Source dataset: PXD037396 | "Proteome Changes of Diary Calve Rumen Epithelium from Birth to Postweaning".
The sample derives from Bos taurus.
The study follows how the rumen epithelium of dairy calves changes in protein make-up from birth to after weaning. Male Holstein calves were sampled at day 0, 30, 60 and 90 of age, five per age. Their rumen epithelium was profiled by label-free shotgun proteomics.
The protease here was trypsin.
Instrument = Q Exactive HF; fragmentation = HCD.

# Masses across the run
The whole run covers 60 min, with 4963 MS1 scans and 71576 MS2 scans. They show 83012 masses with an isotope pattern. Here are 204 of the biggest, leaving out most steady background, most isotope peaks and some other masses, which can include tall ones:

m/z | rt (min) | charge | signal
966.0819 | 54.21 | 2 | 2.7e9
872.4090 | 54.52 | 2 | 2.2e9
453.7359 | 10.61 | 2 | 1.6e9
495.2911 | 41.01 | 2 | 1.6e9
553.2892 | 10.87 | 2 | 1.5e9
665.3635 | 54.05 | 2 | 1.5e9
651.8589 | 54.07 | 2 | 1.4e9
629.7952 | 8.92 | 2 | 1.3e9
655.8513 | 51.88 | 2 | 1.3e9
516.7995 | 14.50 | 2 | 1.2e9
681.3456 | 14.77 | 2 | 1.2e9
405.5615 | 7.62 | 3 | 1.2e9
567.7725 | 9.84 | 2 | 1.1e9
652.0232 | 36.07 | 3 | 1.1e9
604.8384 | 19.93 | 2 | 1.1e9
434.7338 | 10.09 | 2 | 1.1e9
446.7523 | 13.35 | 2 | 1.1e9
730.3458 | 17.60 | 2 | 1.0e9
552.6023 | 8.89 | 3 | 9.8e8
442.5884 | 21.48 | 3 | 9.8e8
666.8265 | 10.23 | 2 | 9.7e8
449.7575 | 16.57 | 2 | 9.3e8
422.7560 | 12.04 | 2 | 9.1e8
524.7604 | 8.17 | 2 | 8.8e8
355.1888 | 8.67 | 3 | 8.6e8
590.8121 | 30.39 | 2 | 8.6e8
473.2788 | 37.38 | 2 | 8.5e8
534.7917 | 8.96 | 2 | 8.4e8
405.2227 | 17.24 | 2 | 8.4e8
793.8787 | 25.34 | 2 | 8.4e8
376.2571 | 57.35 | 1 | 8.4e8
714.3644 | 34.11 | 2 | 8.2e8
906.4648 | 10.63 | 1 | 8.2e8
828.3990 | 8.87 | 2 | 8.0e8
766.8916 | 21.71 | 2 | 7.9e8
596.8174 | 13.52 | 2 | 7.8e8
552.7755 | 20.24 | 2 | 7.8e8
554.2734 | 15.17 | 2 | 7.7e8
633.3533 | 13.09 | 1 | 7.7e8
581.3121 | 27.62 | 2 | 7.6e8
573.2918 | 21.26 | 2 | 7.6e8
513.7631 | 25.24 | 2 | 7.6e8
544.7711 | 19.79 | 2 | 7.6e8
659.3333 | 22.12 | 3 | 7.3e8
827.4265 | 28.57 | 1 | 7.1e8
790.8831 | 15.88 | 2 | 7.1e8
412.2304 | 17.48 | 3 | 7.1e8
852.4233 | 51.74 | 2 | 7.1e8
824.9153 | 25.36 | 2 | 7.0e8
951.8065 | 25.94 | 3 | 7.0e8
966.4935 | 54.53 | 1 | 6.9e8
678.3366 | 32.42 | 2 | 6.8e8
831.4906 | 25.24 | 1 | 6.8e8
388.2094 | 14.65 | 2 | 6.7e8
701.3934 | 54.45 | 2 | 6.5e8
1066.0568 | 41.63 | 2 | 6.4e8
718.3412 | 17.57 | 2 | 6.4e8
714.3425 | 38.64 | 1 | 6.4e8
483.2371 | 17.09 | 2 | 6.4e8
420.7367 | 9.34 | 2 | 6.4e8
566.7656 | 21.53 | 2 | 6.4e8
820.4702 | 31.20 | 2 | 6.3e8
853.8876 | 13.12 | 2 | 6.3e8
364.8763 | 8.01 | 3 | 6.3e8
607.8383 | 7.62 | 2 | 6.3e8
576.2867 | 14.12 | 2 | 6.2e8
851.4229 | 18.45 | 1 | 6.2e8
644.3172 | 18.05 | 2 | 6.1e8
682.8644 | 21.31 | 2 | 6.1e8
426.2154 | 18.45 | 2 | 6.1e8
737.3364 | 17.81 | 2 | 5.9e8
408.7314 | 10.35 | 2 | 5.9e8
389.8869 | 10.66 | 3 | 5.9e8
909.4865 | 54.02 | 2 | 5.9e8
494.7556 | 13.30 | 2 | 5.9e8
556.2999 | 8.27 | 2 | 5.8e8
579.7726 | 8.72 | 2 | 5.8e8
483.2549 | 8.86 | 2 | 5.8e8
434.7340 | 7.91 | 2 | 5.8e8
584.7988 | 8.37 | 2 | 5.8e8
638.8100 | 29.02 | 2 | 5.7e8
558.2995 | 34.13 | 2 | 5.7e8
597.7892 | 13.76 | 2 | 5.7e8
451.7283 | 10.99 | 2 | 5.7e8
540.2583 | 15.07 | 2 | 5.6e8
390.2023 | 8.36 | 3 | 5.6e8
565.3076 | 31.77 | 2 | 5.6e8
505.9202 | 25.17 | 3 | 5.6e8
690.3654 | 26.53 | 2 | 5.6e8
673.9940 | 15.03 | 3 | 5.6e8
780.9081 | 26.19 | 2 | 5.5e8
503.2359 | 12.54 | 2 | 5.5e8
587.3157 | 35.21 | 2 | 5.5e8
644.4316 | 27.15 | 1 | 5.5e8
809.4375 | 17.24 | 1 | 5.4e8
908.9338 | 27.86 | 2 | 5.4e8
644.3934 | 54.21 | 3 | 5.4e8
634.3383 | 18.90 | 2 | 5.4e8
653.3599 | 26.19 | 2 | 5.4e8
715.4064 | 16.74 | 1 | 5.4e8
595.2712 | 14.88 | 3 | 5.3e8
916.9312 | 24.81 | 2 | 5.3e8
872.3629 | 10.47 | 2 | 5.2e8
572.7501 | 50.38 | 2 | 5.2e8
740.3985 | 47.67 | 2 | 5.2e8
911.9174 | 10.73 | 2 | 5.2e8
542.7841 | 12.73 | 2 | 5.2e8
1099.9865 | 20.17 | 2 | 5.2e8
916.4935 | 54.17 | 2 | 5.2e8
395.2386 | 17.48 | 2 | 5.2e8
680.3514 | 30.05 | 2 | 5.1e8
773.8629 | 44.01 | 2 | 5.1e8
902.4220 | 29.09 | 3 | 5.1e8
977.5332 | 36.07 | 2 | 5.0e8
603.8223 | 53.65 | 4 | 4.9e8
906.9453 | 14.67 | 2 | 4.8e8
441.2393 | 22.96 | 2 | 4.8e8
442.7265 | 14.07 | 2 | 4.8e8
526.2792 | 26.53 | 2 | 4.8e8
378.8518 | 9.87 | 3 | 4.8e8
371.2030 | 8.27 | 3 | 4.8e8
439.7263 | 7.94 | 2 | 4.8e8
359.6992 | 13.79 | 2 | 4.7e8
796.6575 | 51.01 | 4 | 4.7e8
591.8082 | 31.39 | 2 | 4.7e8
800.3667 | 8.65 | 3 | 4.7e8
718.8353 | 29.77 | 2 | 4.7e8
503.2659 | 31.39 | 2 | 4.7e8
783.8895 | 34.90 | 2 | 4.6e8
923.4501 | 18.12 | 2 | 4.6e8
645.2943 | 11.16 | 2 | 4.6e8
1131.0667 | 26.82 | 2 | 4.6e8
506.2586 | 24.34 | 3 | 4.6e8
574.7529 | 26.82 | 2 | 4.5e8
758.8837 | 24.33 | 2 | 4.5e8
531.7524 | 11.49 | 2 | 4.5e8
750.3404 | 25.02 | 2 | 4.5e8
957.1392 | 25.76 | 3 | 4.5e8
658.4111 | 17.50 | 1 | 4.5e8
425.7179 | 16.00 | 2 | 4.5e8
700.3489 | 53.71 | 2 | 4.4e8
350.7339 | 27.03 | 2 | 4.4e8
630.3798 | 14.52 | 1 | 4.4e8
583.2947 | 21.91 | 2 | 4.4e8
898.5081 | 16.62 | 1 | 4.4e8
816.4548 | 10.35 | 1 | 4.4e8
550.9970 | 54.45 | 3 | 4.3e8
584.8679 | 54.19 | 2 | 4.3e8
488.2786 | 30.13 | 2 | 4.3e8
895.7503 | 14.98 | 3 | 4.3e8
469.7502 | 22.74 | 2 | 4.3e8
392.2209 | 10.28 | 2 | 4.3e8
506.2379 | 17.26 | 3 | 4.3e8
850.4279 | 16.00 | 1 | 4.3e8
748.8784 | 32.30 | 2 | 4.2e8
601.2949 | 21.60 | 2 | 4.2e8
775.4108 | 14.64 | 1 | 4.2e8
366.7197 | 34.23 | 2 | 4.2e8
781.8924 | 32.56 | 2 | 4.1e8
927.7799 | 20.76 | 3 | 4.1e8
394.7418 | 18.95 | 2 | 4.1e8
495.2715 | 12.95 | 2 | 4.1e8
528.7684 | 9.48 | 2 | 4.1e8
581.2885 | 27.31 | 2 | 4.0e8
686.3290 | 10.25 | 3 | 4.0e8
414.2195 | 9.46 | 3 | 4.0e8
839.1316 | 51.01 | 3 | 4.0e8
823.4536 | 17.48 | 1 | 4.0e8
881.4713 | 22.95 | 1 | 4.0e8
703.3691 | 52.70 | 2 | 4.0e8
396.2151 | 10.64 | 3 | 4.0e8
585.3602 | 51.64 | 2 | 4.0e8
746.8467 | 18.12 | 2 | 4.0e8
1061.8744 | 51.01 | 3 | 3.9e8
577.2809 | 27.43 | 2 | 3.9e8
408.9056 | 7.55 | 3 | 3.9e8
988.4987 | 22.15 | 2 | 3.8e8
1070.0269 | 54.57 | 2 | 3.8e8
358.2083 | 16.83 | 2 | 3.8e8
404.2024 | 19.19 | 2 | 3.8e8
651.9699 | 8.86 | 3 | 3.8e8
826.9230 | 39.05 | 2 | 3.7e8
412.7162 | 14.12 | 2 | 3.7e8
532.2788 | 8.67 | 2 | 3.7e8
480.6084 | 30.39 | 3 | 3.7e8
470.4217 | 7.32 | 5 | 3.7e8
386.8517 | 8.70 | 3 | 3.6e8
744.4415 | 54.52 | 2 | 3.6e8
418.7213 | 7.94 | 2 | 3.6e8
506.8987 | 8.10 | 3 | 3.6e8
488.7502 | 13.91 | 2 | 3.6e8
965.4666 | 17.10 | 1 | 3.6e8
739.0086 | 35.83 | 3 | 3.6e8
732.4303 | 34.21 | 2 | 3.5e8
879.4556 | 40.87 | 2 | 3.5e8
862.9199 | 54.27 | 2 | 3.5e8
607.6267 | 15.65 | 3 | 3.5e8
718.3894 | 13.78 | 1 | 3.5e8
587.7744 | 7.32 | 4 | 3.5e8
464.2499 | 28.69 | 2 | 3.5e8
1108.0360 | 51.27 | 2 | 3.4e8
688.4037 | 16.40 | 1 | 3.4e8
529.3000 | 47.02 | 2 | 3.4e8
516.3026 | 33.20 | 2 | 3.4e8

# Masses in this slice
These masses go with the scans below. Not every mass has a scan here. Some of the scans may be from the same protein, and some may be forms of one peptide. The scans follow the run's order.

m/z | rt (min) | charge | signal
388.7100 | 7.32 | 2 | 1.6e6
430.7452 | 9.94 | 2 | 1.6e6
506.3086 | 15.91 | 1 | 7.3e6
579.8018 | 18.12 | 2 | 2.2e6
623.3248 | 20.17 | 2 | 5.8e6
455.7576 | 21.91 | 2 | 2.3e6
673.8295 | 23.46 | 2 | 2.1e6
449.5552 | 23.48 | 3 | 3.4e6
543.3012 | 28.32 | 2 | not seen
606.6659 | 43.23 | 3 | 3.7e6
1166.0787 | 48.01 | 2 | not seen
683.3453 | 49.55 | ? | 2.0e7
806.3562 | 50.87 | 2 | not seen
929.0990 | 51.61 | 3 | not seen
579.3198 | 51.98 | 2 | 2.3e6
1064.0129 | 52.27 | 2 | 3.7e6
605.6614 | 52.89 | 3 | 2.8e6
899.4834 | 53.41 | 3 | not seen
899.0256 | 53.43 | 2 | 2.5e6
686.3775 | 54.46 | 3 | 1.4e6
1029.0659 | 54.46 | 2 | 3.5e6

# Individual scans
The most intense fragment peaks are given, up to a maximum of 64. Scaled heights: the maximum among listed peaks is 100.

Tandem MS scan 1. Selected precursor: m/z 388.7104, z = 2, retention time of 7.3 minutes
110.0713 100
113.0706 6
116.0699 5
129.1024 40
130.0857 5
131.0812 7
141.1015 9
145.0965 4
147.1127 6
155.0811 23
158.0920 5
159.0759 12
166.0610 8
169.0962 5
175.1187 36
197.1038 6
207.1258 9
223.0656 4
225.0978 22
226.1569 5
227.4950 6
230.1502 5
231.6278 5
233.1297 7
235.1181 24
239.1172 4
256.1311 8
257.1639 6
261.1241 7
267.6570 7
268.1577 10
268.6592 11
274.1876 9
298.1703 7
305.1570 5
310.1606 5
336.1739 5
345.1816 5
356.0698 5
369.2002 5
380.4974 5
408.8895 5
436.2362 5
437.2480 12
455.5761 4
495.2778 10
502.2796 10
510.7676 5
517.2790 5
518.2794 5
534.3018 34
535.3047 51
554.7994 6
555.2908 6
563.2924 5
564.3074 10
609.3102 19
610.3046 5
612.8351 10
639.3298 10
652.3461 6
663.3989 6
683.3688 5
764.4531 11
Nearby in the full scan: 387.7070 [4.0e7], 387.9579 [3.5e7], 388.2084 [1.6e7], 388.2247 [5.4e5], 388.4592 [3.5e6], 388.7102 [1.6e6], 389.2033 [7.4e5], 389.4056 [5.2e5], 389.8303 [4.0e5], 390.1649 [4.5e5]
Assignment: not identified

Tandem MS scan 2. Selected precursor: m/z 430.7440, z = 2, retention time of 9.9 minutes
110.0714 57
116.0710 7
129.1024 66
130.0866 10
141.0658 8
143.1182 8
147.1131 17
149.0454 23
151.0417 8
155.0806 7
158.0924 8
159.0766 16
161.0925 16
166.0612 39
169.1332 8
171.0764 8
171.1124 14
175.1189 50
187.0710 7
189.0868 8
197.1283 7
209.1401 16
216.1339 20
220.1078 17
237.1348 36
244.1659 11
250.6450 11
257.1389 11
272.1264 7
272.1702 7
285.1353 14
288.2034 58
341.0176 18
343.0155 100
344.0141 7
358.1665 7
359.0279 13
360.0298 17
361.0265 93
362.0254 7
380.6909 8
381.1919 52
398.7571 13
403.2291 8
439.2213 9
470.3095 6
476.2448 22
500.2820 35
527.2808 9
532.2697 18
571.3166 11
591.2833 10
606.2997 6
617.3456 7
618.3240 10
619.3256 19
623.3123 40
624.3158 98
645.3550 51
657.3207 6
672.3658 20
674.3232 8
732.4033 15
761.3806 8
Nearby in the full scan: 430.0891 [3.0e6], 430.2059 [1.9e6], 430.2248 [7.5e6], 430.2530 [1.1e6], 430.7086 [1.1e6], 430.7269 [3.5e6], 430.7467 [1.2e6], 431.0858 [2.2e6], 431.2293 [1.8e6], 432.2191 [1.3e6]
Assignment: KSIEDLR (prob. 55%); SKIEDIR (prob. 40%)
Another sequence also explains some of the peaks.
Protein: Fibrinogen beta chain (FGB, P02676), if the peptide is right
Marked peaks for the leading candidate:
y1-17 158.0924
y1 175.1189
b2 216.1339
y2 288.2034
y3 403.2291
y4 532.2697
y5 645.3550

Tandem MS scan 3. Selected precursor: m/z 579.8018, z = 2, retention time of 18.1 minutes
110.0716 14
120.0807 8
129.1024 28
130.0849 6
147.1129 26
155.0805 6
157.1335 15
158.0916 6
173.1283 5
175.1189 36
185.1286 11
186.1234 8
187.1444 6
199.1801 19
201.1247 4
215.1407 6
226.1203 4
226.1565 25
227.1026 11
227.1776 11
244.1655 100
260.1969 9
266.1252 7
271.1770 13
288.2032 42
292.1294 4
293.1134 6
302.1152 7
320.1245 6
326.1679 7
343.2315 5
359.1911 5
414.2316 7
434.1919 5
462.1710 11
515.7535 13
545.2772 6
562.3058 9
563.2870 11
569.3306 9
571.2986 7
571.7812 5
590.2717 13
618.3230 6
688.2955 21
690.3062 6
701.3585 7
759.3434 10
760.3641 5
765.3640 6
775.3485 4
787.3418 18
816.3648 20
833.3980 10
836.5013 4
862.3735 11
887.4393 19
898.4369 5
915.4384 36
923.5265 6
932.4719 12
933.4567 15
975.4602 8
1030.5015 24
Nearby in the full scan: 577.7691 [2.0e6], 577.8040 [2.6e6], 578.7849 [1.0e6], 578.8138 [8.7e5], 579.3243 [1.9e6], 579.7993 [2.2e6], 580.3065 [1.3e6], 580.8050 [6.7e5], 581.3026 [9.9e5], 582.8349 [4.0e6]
Assignment: KPGFC(cam)PEVPK (prob. 99%)
Protein: Extracellular proteinase inhibitor (WFDC18, A0ABI0NXJ8)
Marked peaks:
Imm-F 120.0807
y1-18 129.1024
y1-17 130.0849
y1 147.1129
b2 226.1565
y2 244.1655
internal PEV 326.1679
y3 343.2315
y9(2+) 515.7535
y5 569.3306
prec-17(2+) 571.2986
b5 590.2717
b7 816.3648
a8 887.4393
b8 915.4384
y8 933.4567
y9 1030.5015

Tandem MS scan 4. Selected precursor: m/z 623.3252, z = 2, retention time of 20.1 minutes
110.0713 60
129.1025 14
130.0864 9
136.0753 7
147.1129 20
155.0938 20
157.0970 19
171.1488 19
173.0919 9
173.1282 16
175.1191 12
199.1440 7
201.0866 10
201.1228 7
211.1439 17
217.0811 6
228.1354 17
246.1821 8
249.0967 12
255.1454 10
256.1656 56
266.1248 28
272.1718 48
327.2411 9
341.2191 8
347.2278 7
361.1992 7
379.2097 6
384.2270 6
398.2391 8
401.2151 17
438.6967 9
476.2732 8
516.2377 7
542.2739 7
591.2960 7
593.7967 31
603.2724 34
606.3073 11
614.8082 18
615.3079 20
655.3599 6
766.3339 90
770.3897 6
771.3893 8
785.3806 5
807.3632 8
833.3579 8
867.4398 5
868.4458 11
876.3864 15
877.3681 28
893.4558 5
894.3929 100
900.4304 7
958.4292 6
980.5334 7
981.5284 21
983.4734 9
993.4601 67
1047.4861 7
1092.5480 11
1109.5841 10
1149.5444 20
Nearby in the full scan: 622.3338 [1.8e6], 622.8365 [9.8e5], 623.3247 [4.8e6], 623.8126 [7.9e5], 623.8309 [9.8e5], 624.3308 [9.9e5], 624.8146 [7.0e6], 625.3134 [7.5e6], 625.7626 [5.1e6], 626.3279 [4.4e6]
Assignment: HQLYIDETVK (prob. 99%)
Protein: Fibrinogen beta chain (FGB, P02676)
Marked peaks:
Imm-H 110.0713
y1-18 129.1025
y1-17 130.0864
Imm-Y 136.0753
y1 147.1129
y2 246.1821
b2-17 249.0967
b2 266.1248
y3 347.2278
b3-18 361.1992
b3 379.2097
y4 476.2732
b4 542.2739
y5 591.2960
prec-17(2+) 614.8082
prec-17(2+) 13C 615.3079
b5 655.3599
b6 770.3897
y7 867.4398
y8 980.5334

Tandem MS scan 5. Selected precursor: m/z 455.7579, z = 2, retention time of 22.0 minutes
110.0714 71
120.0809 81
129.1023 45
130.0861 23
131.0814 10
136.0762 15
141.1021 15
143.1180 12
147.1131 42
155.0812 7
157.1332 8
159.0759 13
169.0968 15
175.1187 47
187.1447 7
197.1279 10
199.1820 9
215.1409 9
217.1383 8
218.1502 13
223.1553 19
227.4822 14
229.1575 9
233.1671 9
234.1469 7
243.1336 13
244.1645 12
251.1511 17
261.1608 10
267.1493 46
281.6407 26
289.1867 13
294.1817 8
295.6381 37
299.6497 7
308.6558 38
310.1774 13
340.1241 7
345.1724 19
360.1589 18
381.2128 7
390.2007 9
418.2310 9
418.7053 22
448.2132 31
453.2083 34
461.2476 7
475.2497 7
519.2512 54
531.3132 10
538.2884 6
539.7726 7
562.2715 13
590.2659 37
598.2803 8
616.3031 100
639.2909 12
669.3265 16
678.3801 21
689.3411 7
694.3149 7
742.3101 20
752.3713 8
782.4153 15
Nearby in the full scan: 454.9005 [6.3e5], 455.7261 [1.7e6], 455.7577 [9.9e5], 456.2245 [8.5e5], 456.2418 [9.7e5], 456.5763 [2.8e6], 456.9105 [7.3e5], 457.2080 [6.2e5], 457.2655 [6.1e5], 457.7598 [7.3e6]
Assignment: KLMDLYK (prob. 90%)
Protein: Lactoperoxidase (LPO, P80025)
Marked peaks:
y1-18 129.1023
y1-17 130.0861
Imm-Y 136.0762
y1 147.1131
y2 310.1774
y4 538.2884
y5 669.3265
y6 782.4153
Likely co-fragmented peptide: HISDHVFLEAAK (3+), giving y2 218.1502, b2 251.1511, y3 289.1867, y4 418.2310, b4 453.2083, y5 531.3132, b5 590.2659, y6 678.3801, b6 689.3411

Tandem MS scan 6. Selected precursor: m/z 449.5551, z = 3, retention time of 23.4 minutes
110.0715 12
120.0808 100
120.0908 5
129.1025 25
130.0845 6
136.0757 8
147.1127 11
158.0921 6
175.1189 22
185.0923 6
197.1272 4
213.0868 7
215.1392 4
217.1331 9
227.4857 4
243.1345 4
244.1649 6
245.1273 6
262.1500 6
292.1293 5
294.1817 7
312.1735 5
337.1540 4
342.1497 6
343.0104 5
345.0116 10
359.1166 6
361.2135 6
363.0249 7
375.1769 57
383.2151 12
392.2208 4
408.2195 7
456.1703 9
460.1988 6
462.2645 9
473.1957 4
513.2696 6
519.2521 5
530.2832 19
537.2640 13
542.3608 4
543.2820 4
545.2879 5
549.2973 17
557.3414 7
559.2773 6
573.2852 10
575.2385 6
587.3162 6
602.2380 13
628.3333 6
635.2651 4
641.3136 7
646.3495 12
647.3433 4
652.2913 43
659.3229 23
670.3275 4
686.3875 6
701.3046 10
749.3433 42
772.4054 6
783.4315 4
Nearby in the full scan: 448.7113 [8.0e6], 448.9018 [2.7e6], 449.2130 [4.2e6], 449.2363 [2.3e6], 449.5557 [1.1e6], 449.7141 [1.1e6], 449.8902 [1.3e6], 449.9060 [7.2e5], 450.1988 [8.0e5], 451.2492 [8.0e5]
Assignment: FGHMEVPSTVSR (prob. 99%)
Protein: Lactoperoxidase (LPO, P80025)
Marked peaks:
Imm-H 110.0715
Imm-F 120.0808
y1-17 158.0921
y1 175.1189
y2-17 245.1273
y2 262.1500
b3 342.1497
y3 361.2135
y4 462.2645
b4 473.1957
y5 549.2973
b5 602.2380
y6-18 628.3333
y6 646.3495
b6 701.3046

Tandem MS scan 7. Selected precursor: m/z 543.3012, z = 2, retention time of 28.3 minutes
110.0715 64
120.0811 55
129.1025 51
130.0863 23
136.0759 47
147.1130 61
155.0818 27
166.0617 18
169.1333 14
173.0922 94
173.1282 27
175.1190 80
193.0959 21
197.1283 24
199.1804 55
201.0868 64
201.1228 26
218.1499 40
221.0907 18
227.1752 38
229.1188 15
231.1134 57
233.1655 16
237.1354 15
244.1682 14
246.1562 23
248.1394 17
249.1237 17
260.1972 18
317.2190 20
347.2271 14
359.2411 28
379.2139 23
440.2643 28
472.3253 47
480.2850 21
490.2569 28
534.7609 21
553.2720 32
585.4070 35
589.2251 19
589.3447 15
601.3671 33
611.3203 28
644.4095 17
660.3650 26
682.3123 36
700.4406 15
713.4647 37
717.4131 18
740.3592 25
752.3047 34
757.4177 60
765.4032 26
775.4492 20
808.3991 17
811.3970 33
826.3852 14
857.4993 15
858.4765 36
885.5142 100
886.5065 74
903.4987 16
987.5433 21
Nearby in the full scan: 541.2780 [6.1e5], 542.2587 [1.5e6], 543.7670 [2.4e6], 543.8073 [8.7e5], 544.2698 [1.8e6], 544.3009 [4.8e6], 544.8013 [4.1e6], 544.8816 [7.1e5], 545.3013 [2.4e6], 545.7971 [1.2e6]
Assignment: AEGDQLLIAR (prob. 99%)
Protein: V-set and immunoglobulin domain containing 10 like (VSIG10L, F1MKV3)
Marked peaks:
a2 173.0922
y1 175.1190
b2 201.0868
y2 246.1562
y3 359.2411
y4 472.3253
y5 585.4070
y6 713.4647
y8 885.5142

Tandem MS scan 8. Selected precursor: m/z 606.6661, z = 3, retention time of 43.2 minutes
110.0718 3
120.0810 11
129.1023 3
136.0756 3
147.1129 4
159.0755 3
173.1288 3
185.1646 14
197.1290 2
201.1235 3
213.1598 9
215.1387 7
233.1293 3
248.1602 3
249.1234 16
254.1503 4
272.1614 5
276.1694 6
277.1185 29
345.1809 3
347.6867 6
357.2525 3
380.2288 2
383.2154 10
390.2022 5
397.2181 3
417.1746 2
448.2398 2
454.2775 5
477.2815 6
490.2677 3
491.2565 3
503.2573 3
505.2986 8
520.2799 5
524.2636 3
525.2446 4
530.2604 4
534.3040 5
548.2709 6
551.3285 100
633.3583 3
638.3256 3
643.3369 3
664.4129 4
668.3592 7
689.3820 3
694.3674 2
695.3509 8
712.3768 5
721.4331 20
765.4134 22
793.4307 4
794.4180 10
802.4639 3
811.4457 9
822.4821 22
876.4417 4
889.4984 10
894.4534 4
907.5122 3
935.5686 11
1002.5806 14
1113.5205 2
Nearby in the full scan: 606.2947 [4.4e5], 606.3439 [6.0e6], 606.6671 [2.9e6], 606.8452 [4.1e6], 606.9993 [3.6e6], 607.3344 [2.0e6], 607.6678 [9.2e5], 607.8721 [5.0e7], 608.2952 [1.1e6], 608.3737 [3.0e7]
Assignment: QLYHLGVIEPYSGLTK (prob. 99%)
Protein: ATP-dependent RNA helicase A (DHX9, Q28141)
Marked peaks:
Imm-H 110.0718
y1-18 129.1023
Imm-Y 136.0756
y1 147.1129
y4-17(2+) 201.1235
y2 248.1602
internal GLT-18 254.1503
internal GLT 272.1614
b6-18(2+) 347.6867
y7(2+) 383.2154
b7-18(2+) 397.2181
y5 505.2986
b4-18 524.2636
b4-17 525.2446
b5-17 638.3256
y6 668.3592
b6-18 694.3674
b6-17 695.3509
b6 712.3768
y7 765.4134
b7-18 793.4307
b7-17 794.4180
b7 811.4457
y8-18 876.4417
y8 894.4534
b8-17 907.5122

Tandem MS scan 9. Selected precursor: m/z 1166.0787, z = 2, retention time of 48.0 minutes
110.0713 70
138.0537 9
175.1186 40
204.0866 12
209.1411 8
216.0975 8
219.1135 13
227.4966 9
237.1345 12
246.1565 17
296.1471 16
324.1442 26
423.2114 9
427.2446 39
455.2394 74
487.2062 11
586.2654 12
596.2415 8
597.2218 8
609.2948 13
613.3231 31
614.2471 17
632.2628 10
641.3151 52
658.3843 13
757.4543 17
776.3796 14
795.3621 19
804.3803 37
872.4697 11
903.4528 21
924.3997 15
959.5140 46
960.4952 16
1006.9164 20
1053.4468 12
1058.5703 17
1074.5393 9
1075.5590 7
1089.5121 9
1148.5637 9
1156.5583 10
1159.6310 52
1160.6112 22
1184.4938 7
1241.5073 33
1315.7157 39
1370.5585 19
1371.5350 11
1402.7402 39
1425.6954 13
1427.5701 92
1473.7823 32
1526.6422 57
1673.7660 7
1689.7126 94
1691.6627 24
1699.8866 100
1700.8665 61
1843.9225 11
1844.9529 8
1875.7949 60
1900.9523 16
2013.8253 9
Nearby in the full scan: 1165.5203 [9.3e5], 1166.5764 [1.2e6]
Assignment: AGSQSGGSPEASGVTVSDVQELIR (prob. 99%)
Protein: 26S proteasome non-ATPase regulatory subunit 9 (PSMD9, Q3SZ19)
Marked peaks:
y1 175.1186
b3 216.0975
b8-18 614.2471
b8 632.2628
y5 658.3843
y6 757.4543
y7 872.4697
y8 959.5140
y9 1058.5703
y10 1159.6310
y12 1315.7157
y13 1402.7402
y14 1473.7823
b19 1673.7660
y16 1699.8866
y18 1843.9225
y19 1900.9523

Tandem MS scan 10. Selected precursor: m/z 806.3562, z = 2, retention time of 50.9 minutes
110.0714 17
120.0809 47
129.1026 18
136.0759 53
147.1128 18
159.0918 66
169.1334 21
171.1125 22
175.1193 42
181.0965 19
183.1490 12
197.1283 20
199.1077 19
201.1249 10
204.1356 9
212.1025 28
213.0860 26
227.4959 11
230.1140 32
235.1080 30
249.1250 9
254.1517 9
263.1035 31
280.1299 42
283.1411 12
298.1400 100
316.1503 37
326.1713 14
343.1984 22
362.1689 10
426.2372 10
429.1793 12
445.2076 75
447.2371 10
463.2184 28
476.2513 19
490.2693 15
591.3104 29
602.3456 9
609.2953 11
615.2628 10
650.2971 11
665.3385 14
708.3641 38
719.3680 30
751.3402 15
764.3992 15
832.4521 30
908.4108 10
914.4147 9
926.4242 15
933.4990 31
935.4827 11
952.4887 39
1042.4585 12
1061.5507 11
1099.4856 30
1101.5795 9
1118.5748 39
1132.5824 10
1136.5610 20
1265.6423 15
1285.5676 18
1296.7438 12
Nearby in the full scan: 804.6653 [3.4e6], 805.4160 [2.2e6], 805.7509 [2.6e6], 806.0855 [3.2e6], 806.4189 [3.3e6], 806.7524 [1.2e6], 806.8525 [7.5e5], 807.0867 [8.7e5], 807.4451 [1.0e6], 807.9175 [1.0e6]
Assignment: YYWGGAYTWDMAK (prob. 90%)
Protein: Fibrinogen beta chain (FGB, P02676)
Marked peaks:
y1-18 129.1026
Imm-Y 136.0759
y1 147.1128
Imm-W 159.0918
y2-17 201.1249
y5 650.2971
y6 751.3402
y7 914.4147
y9 1042.4585
y10 1099.4856
y11 1285.5676

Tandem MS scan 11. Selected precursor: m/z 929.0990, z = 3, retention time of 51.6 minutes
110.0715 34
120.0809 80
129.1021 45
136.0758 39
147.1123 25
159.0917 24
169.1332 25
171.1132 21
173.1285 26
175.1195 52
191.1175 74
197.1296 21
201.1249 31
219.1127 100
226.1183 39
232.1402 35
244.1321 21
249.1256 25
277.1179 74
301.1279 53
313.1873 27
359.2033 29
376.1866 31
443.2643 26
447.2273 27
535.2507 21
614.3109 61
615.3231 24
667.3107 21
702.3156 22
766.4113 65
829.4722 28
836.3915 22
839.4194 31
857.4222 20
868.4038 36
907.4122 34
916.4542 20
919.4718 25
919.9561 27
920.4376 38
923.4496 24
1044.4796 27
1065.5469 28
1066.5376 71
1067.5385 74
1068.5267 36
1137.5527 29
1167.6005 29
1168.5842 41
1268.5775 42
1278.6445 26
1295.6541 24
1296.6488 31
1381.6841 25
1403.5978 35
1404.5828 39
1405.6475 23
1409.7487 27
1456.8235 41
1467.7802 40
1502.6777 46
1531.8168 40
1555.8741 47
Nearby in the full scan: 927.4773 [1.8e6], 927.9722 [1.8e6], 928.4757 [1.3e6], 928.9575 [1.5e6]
Assignment: AFVSGFDGSAGTAIVTEEHAAMWTDGR as its M+2 isotope (prob. 90%)
Protein: Xaa-Pro aminopeptidase 1 (XPNPEP1, Q1JPJ2)
Marked peaks:
Imm-H 110.0715
Imm-F 120.0809
Imm-W 159.0917
y1 175.1195
a2 191.1175
b2 219.1127
internal VSG-18 226.1183
y2 232.1402
internal VSG 244.1321
y12(2+) 702.3156
y8 907.4122
y9 1044.4796
y12 1403.5978
y13 1502.6777

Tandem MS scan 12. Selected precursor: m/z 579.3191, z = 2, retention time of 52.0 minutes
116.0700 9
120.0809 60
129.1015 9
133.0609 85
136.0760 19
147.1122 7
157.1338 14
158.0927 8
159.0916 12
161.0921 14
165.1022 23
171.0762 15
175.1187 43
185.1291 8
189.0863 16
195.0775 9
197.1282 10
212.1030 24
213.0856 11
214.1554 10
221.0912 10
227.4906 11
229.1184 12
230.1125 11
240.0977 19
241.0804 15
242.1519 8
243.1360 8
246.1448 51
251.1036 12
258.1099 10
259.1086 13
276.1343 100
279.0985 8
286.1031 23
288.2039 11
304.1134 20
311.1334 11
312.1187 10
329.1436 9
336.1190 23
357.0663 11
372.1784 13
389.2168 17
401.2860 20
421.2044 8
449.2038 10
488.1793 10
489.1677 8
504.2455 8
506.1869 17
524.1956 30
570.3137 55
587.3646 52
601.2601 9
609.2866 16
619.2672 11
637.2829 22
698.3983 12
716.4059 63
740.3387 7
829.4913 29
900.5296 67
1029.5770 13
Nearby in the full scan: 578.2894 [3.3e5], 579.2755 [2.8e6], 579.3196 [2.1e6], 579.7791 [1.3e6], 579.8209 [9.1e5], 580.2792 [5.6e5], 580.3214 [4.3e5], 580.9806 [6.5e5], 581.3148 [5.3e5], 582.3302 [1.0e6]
Assignment: QEALEWLIR (prob. 99%)
Protein: Xaa-Pro aminopeptidase 1 (XPNPEP1, Q1JPJ2)
Marked peaks:
y1-17 158.0927
Imm-W 159.0916
y1 175.1187
a2 230.1125
b2-18 240.0977
b2-17 241.0804
b2 258.1099
y2 288.2039
b3-18 311.1334
b3-17 312.1187
b3 329.1436
y3 401.2860
prec-18(2+) 570.3137
y4 587.3646
y5-18 698.3983
y5 716.4059
y6 829.4913
y7 900.5296
y8 1029.5770

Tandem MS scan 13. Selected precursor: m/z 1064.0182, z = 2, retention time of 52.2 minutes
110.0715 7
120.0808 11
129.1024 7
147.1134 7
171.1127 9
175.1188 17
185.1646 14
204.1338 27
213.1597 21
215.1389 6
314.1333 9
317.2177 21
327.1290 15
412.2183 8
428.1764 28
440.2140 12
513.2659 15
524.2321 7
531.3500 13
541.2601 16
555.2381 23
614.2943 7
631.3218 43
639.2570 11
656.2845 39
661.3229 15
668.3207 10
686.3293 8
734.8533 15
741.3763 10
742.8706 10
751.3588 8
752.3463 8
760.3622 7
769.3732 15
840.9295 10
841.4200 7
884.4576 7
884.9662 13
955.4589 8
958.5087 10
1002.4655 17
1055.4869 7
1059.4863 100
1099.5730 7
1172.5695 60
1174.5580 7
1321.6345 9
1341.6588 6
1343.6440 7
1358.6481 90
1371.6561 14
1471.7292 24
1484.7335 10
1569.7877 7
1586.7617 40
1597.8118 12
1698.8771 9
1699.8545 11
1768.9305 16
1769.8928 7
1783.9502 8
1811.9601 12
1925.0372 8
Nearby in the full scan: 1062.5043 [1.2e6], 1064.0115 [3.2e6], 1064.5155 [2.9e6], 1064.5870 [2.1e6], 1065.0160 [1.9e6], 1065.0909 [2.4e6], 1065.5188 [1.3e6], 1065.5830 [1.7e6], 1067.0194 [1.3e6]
Assignment: TPDNIDIWIGGNAEPMVER (prob. 99%)
Protein: Lactoperoxidase (LPO, P80025)
Marked peaks:
a2 171.1127
y1 175.1188
b3 314.1333
internal PDN 327.1290
b4 428.1764
internal PDNI 440.2140
a5 513.2659
b5-17 524.2321
b5 541.2601
internal PDNID 555.2381
y5-17 614.2943
y5 631.3218
b6-17 639.2570
b6 656.2845
internal PDNIDI 668.3207
a7 741.3763
b7-18 751.3588
b7-17 752.3463
y6 760.3622
b7 769.3732
y15-18(2+) 841.4200
b8 955.4589
y9 1002.4655
prec-17(2+) 1055.4869
y10 1059.4863
y11 1172.5695
y12 1358.6481
y13 1471.7292
y14 1586.7617
y15 1699.8545

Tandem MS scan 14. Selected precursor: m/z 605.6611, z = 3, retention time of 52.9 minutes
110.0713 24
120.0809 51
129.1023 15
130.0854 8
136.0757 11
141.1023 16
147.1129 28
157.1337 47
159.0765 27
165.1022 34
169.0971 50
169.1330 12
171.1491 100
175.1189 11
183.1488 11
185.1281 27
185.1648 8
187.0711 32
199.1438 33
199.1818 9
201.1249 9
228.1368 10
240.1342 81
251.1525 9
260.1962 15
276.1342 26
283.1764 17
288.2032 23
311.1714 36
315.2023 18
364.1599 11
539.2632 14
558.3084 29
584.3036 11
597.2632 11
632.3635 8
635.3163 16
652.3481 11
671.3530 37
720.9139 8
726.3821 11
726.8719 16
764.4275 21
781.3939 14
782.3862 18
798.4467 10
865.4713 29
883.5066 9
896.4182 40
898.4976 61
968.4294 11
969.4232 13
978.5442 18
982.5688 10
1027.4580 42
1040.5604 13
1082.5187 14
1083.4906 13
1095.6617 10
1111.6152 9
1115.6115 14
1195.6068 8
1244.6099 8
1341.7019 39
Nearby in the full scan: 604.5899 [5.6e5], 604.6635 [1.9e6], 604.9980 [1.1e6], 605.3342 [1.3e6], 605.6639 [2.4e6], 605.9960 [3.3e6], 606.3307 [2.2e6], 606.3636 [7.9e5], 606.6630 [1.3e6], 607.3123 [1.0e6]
Assignment: VVFQPEHISFEELLK (prob. 99%)
Protein: Mitochondrial peptide methionine sulfoxide reductase (MSRA, P54149)
Marked peaks:
Imm-H 110.0713
Imm-F 120.0809
y1-18 129.1023
y1-17 130.0854
y1 147.1129
a2 171.1491
b2 199.1438
y2 260.1962
internal PEH 364.1599
y9(2+) 558.3084
y11(2+) 671.3530
y12-18(2+) 726.3821
y12-17(2+) 726.8719
y7 865.4713
y8 978.5442
y9 1115.6115
y11 1341.7019

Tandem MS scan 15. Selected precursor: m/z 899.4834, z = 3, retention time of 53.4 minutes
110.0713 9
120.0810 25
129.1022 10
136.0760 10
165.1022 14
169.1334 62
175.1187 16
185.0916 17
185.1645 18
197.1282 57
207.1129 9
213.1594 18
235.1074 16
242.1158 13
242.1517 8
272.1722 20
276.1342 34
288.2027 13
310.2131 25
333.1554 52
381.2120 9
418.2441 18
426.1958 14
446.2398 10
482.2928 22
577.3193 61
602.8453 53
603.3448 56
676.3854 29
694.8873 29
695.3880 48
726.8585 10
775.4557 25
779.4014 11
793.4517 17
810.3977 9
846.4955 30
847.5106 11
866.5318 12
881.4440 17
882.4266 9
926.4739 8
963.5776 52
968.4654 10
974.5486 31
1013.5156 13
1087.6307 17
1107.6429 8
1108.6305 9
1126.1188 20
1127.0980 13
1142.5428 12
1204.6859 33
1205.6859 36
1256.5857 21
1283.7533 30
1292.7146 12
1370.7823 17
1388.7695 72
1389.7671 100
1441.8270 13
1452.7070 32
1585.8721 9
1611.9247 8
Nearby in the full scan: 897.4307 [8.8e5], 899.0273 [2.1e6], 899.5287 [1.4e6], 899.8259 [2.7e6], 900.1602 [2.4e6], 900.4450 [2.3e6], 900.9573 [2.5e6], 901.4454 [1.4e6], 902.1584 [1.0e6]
Assignment: FQGLPEGVQEGLASPVLQAVVPAHPR (prob. 99%)
Protein: V-set and immunoglobulin domain containing 10 like (VSIG10L, F1MKV3)
Marked peaks:
Imm-H 110.0713
Imm-F 120.0810
y1 175.1187
internal GLA 242.1517
y2 272.1722
b2 276.1342
internal PVL 310.2131
b3 333.1554
a4 418.2441
b4 446.2398
y5 577.3193
y6 676.3854
y7 775.4557
y8 846.4955
y9 974.5486
y10 1087.6307
y22(2+) 1126.1188
b11 1142.5428
y12 1283.7533
y13 1370.7823
y14 1441.8270
y16 1611.9247
Likely co-fragmented peptide: AYLPVNESFGFTADLR (2+), giving b2 235.1074, y2 288.2027, y7 779.4014, y8 926.4739, y11 1256.5857, y13 1452.7070

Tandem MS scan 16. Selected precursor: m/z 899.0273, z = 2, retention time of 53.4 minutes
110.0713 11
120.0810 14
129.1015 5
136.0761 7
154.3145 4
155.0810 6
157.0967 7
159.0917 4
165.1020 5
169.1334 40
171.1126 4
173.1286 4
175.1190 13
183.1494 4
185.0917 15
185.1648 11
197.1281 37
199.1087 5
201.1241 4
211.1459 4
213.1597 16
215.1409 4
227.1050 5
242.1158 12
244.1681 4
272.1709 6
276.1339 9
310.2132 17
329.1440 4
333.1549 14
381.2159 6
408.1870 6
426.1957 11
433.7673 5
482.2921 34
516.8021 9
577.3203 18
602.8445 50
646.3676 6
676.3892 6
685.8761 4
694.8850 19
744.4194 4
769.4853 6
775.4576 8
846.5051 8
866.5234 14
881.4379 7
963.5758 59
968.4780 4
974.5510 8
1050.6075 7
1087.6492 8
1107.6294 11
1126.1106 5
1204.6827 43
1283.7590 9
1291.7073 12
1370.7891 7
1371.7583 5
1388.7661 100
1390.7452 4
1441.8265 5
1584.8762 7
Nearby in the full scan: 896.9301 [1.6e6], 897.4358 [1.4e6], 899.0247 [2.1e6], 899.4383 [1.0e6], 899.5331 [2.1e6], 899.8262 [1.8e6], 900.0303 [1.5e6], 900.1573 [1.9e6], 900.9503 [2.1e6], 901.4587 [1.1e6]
Assignment: LVPVPSPGSPPPLVVWR (prob. 99%)
Protein: V-set and immunoglobulin domain containing 10 like (VSIG10L, F1MKV3)
Marked peaks:
internal PG 155.0810
internal PS-28 157.0967
Imm-W 159.0917
internal VP-28 169.1334
y1 175.1190
internal PL-28 183.1494
internal PS 185.0917
a2 185.1648
internal VP 197.1281
internal PL 211.1459
b2 213.1597
b3 310.2132
internal SPGS 329.1440
internal PVPS 381.2159
internal PSPGS 426.1957
y8(2+) 482.2921
y9-18(2+) 516.8021
y11(2+) 602.8445
y13-18(2+) 685.8761
y13(2+) 694.8850
y14(2+) 744.4194
y7 866.5234
y8 963.5758
y9 1050.6075
y10 1107.6294
y11 1204.6827
y12 1291.7073
y13 1388.7661
y15 1584.8762
Likely co-fragmented peptide: FQGLPEGVQEGLASPVLQAVVPAHPR (3+), giving y2 272.1709, b2 276.1339, b3 333.1549, y5 577.3203, y6 676.3892, y7 775.4576, y9 974.5510, y12 1283.7590, y13 1370.7891, y14 1441.8265

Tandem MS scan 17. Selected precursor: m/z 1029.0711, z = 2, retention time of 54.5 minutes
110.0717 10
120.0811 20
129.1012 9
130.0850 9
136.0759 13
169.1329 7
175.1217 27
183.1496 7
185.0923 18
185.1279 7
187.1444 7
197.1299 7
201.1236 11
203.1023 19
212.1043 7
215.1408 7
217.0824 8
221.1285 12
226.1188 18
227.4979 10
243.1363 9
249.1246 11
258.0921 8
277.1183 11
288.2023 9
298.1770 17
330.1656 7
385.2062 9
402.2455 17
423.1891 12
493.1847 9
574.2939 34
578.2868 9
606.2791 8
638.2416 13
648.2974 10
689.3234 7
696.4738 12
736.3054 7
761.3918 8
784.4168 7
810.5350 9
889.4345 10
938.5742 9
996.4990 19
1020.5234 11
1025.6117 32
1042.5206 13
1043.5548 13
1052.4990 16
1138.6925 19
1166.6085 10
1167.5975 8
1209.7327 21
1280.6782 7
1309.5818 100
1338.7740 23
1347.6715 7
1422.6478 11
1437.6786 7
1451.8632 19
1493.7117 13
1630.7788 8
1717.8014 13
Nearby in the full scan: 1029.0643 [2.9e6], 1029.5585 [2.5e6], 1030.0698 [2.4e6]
Assignment: FESEILEAISQNPVVIIR (prob. 99%)
Protein: ATP-dependent RNA helicase A (DHX9, Q28141)
Marked peaks:
Imm-F 120.0811
y1 175.1217
a2 249.1246
b2 277.1183
y2 288.2023
internal SEI 330.1656
b4 493.1847
b5 606.2791
y6 696.4738
y7 810.5350
y8 938.5742
y9 1025.6117
y10 1138.6925
y11 1209.7327
y12 1338.7740
y13 1451.8632

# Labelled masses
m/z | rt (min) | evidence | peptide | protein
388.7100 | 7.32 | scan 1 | unknown | -
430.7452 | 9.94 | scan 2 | KSIEDLR (uncertain) | FGB, if the peptide is right
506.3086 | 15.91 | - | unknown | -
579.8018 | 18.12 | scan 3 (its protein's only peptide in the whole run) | KPGFC(cam)PEVPK | WFDC18 (rests on one peptide)
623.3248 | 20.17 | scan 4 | HQLYIDETVK | FGB
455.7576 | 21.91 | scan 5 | KLMDLYK | LPO
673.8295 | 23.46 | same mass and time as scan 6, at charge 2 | FGHMEVPSTVSR | LPO
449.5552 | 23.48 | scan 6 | FGHMEVPSTVSR | LPO
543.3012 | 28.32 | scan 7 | AEGDQLLIAR | VSIG10L
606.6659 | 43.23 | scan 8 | QLYHLGVIEPYSGLTK | DHX9
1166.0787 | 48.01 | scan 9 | AGSQSGGSPEASGVTVSDVQELIR | PSMD9
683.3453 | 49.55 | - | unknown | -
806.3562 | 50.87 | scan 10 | YYWGGAYTWDMAK | FGB
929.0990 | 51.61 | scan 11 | AFVSGFDGSAGTAIVTEEHAAMWTDGR as its M+2 isotope | XPNPEP1
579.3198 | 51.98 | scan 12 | QEALEWLIR | XPNPEP1
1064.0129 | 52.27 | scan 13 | TPDNIDIWIGGNAEPMVER | LPO
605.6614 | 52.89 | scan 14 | VVFQPEHISFEELLK | MSRA
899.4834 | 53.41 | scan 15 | FQGLPEGVQEGLASPVLQAVVPAHPR | VSIG10L
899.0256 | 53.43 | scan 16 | LVPVPSPGSPPPLVVWR | VSIG10L
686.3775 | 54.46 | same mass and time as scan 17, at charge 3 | FESEILEAISQNPVVIIR | DHX9
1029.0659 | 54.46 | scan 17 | FESEILEAISQNPVVIIR | DHX9

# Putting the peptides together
- Scans 4 and 10: 2 peptides of Fibrinogen beta chain (FGB, P02676). These scans cover residues 156-165 and 423-435 of its 468 residues. Scan 2 may belong here too.
- Scans 5, 6 and 13: 3 peptides of Lactoperoxidase (LPO, P80025). These scans cover residues 466-477 and 596-621 of its 712 residues.
- Scans 7, 15 and 16: 3 peptides of V-set and immunoglobulin domain containing 10 like (VSIG10L, F1MKV3). These scans cover residues 247-263, 394-403 and 564-589 of its 912 residues.
- Scans 8 and 17: 2 peptides of ATP-dependent RNA helicase A (DHX9, Q28141). These scans cover residues 246-261 and 390-407 of its 1287 residues.
- Scans 11 and 12: 2 peptides of Xaa-Pro aminopeptidase 1 (XPNPEP1, Q1JPJ2). These scans cover residues 51-77 and 606-614 of its 623 residues.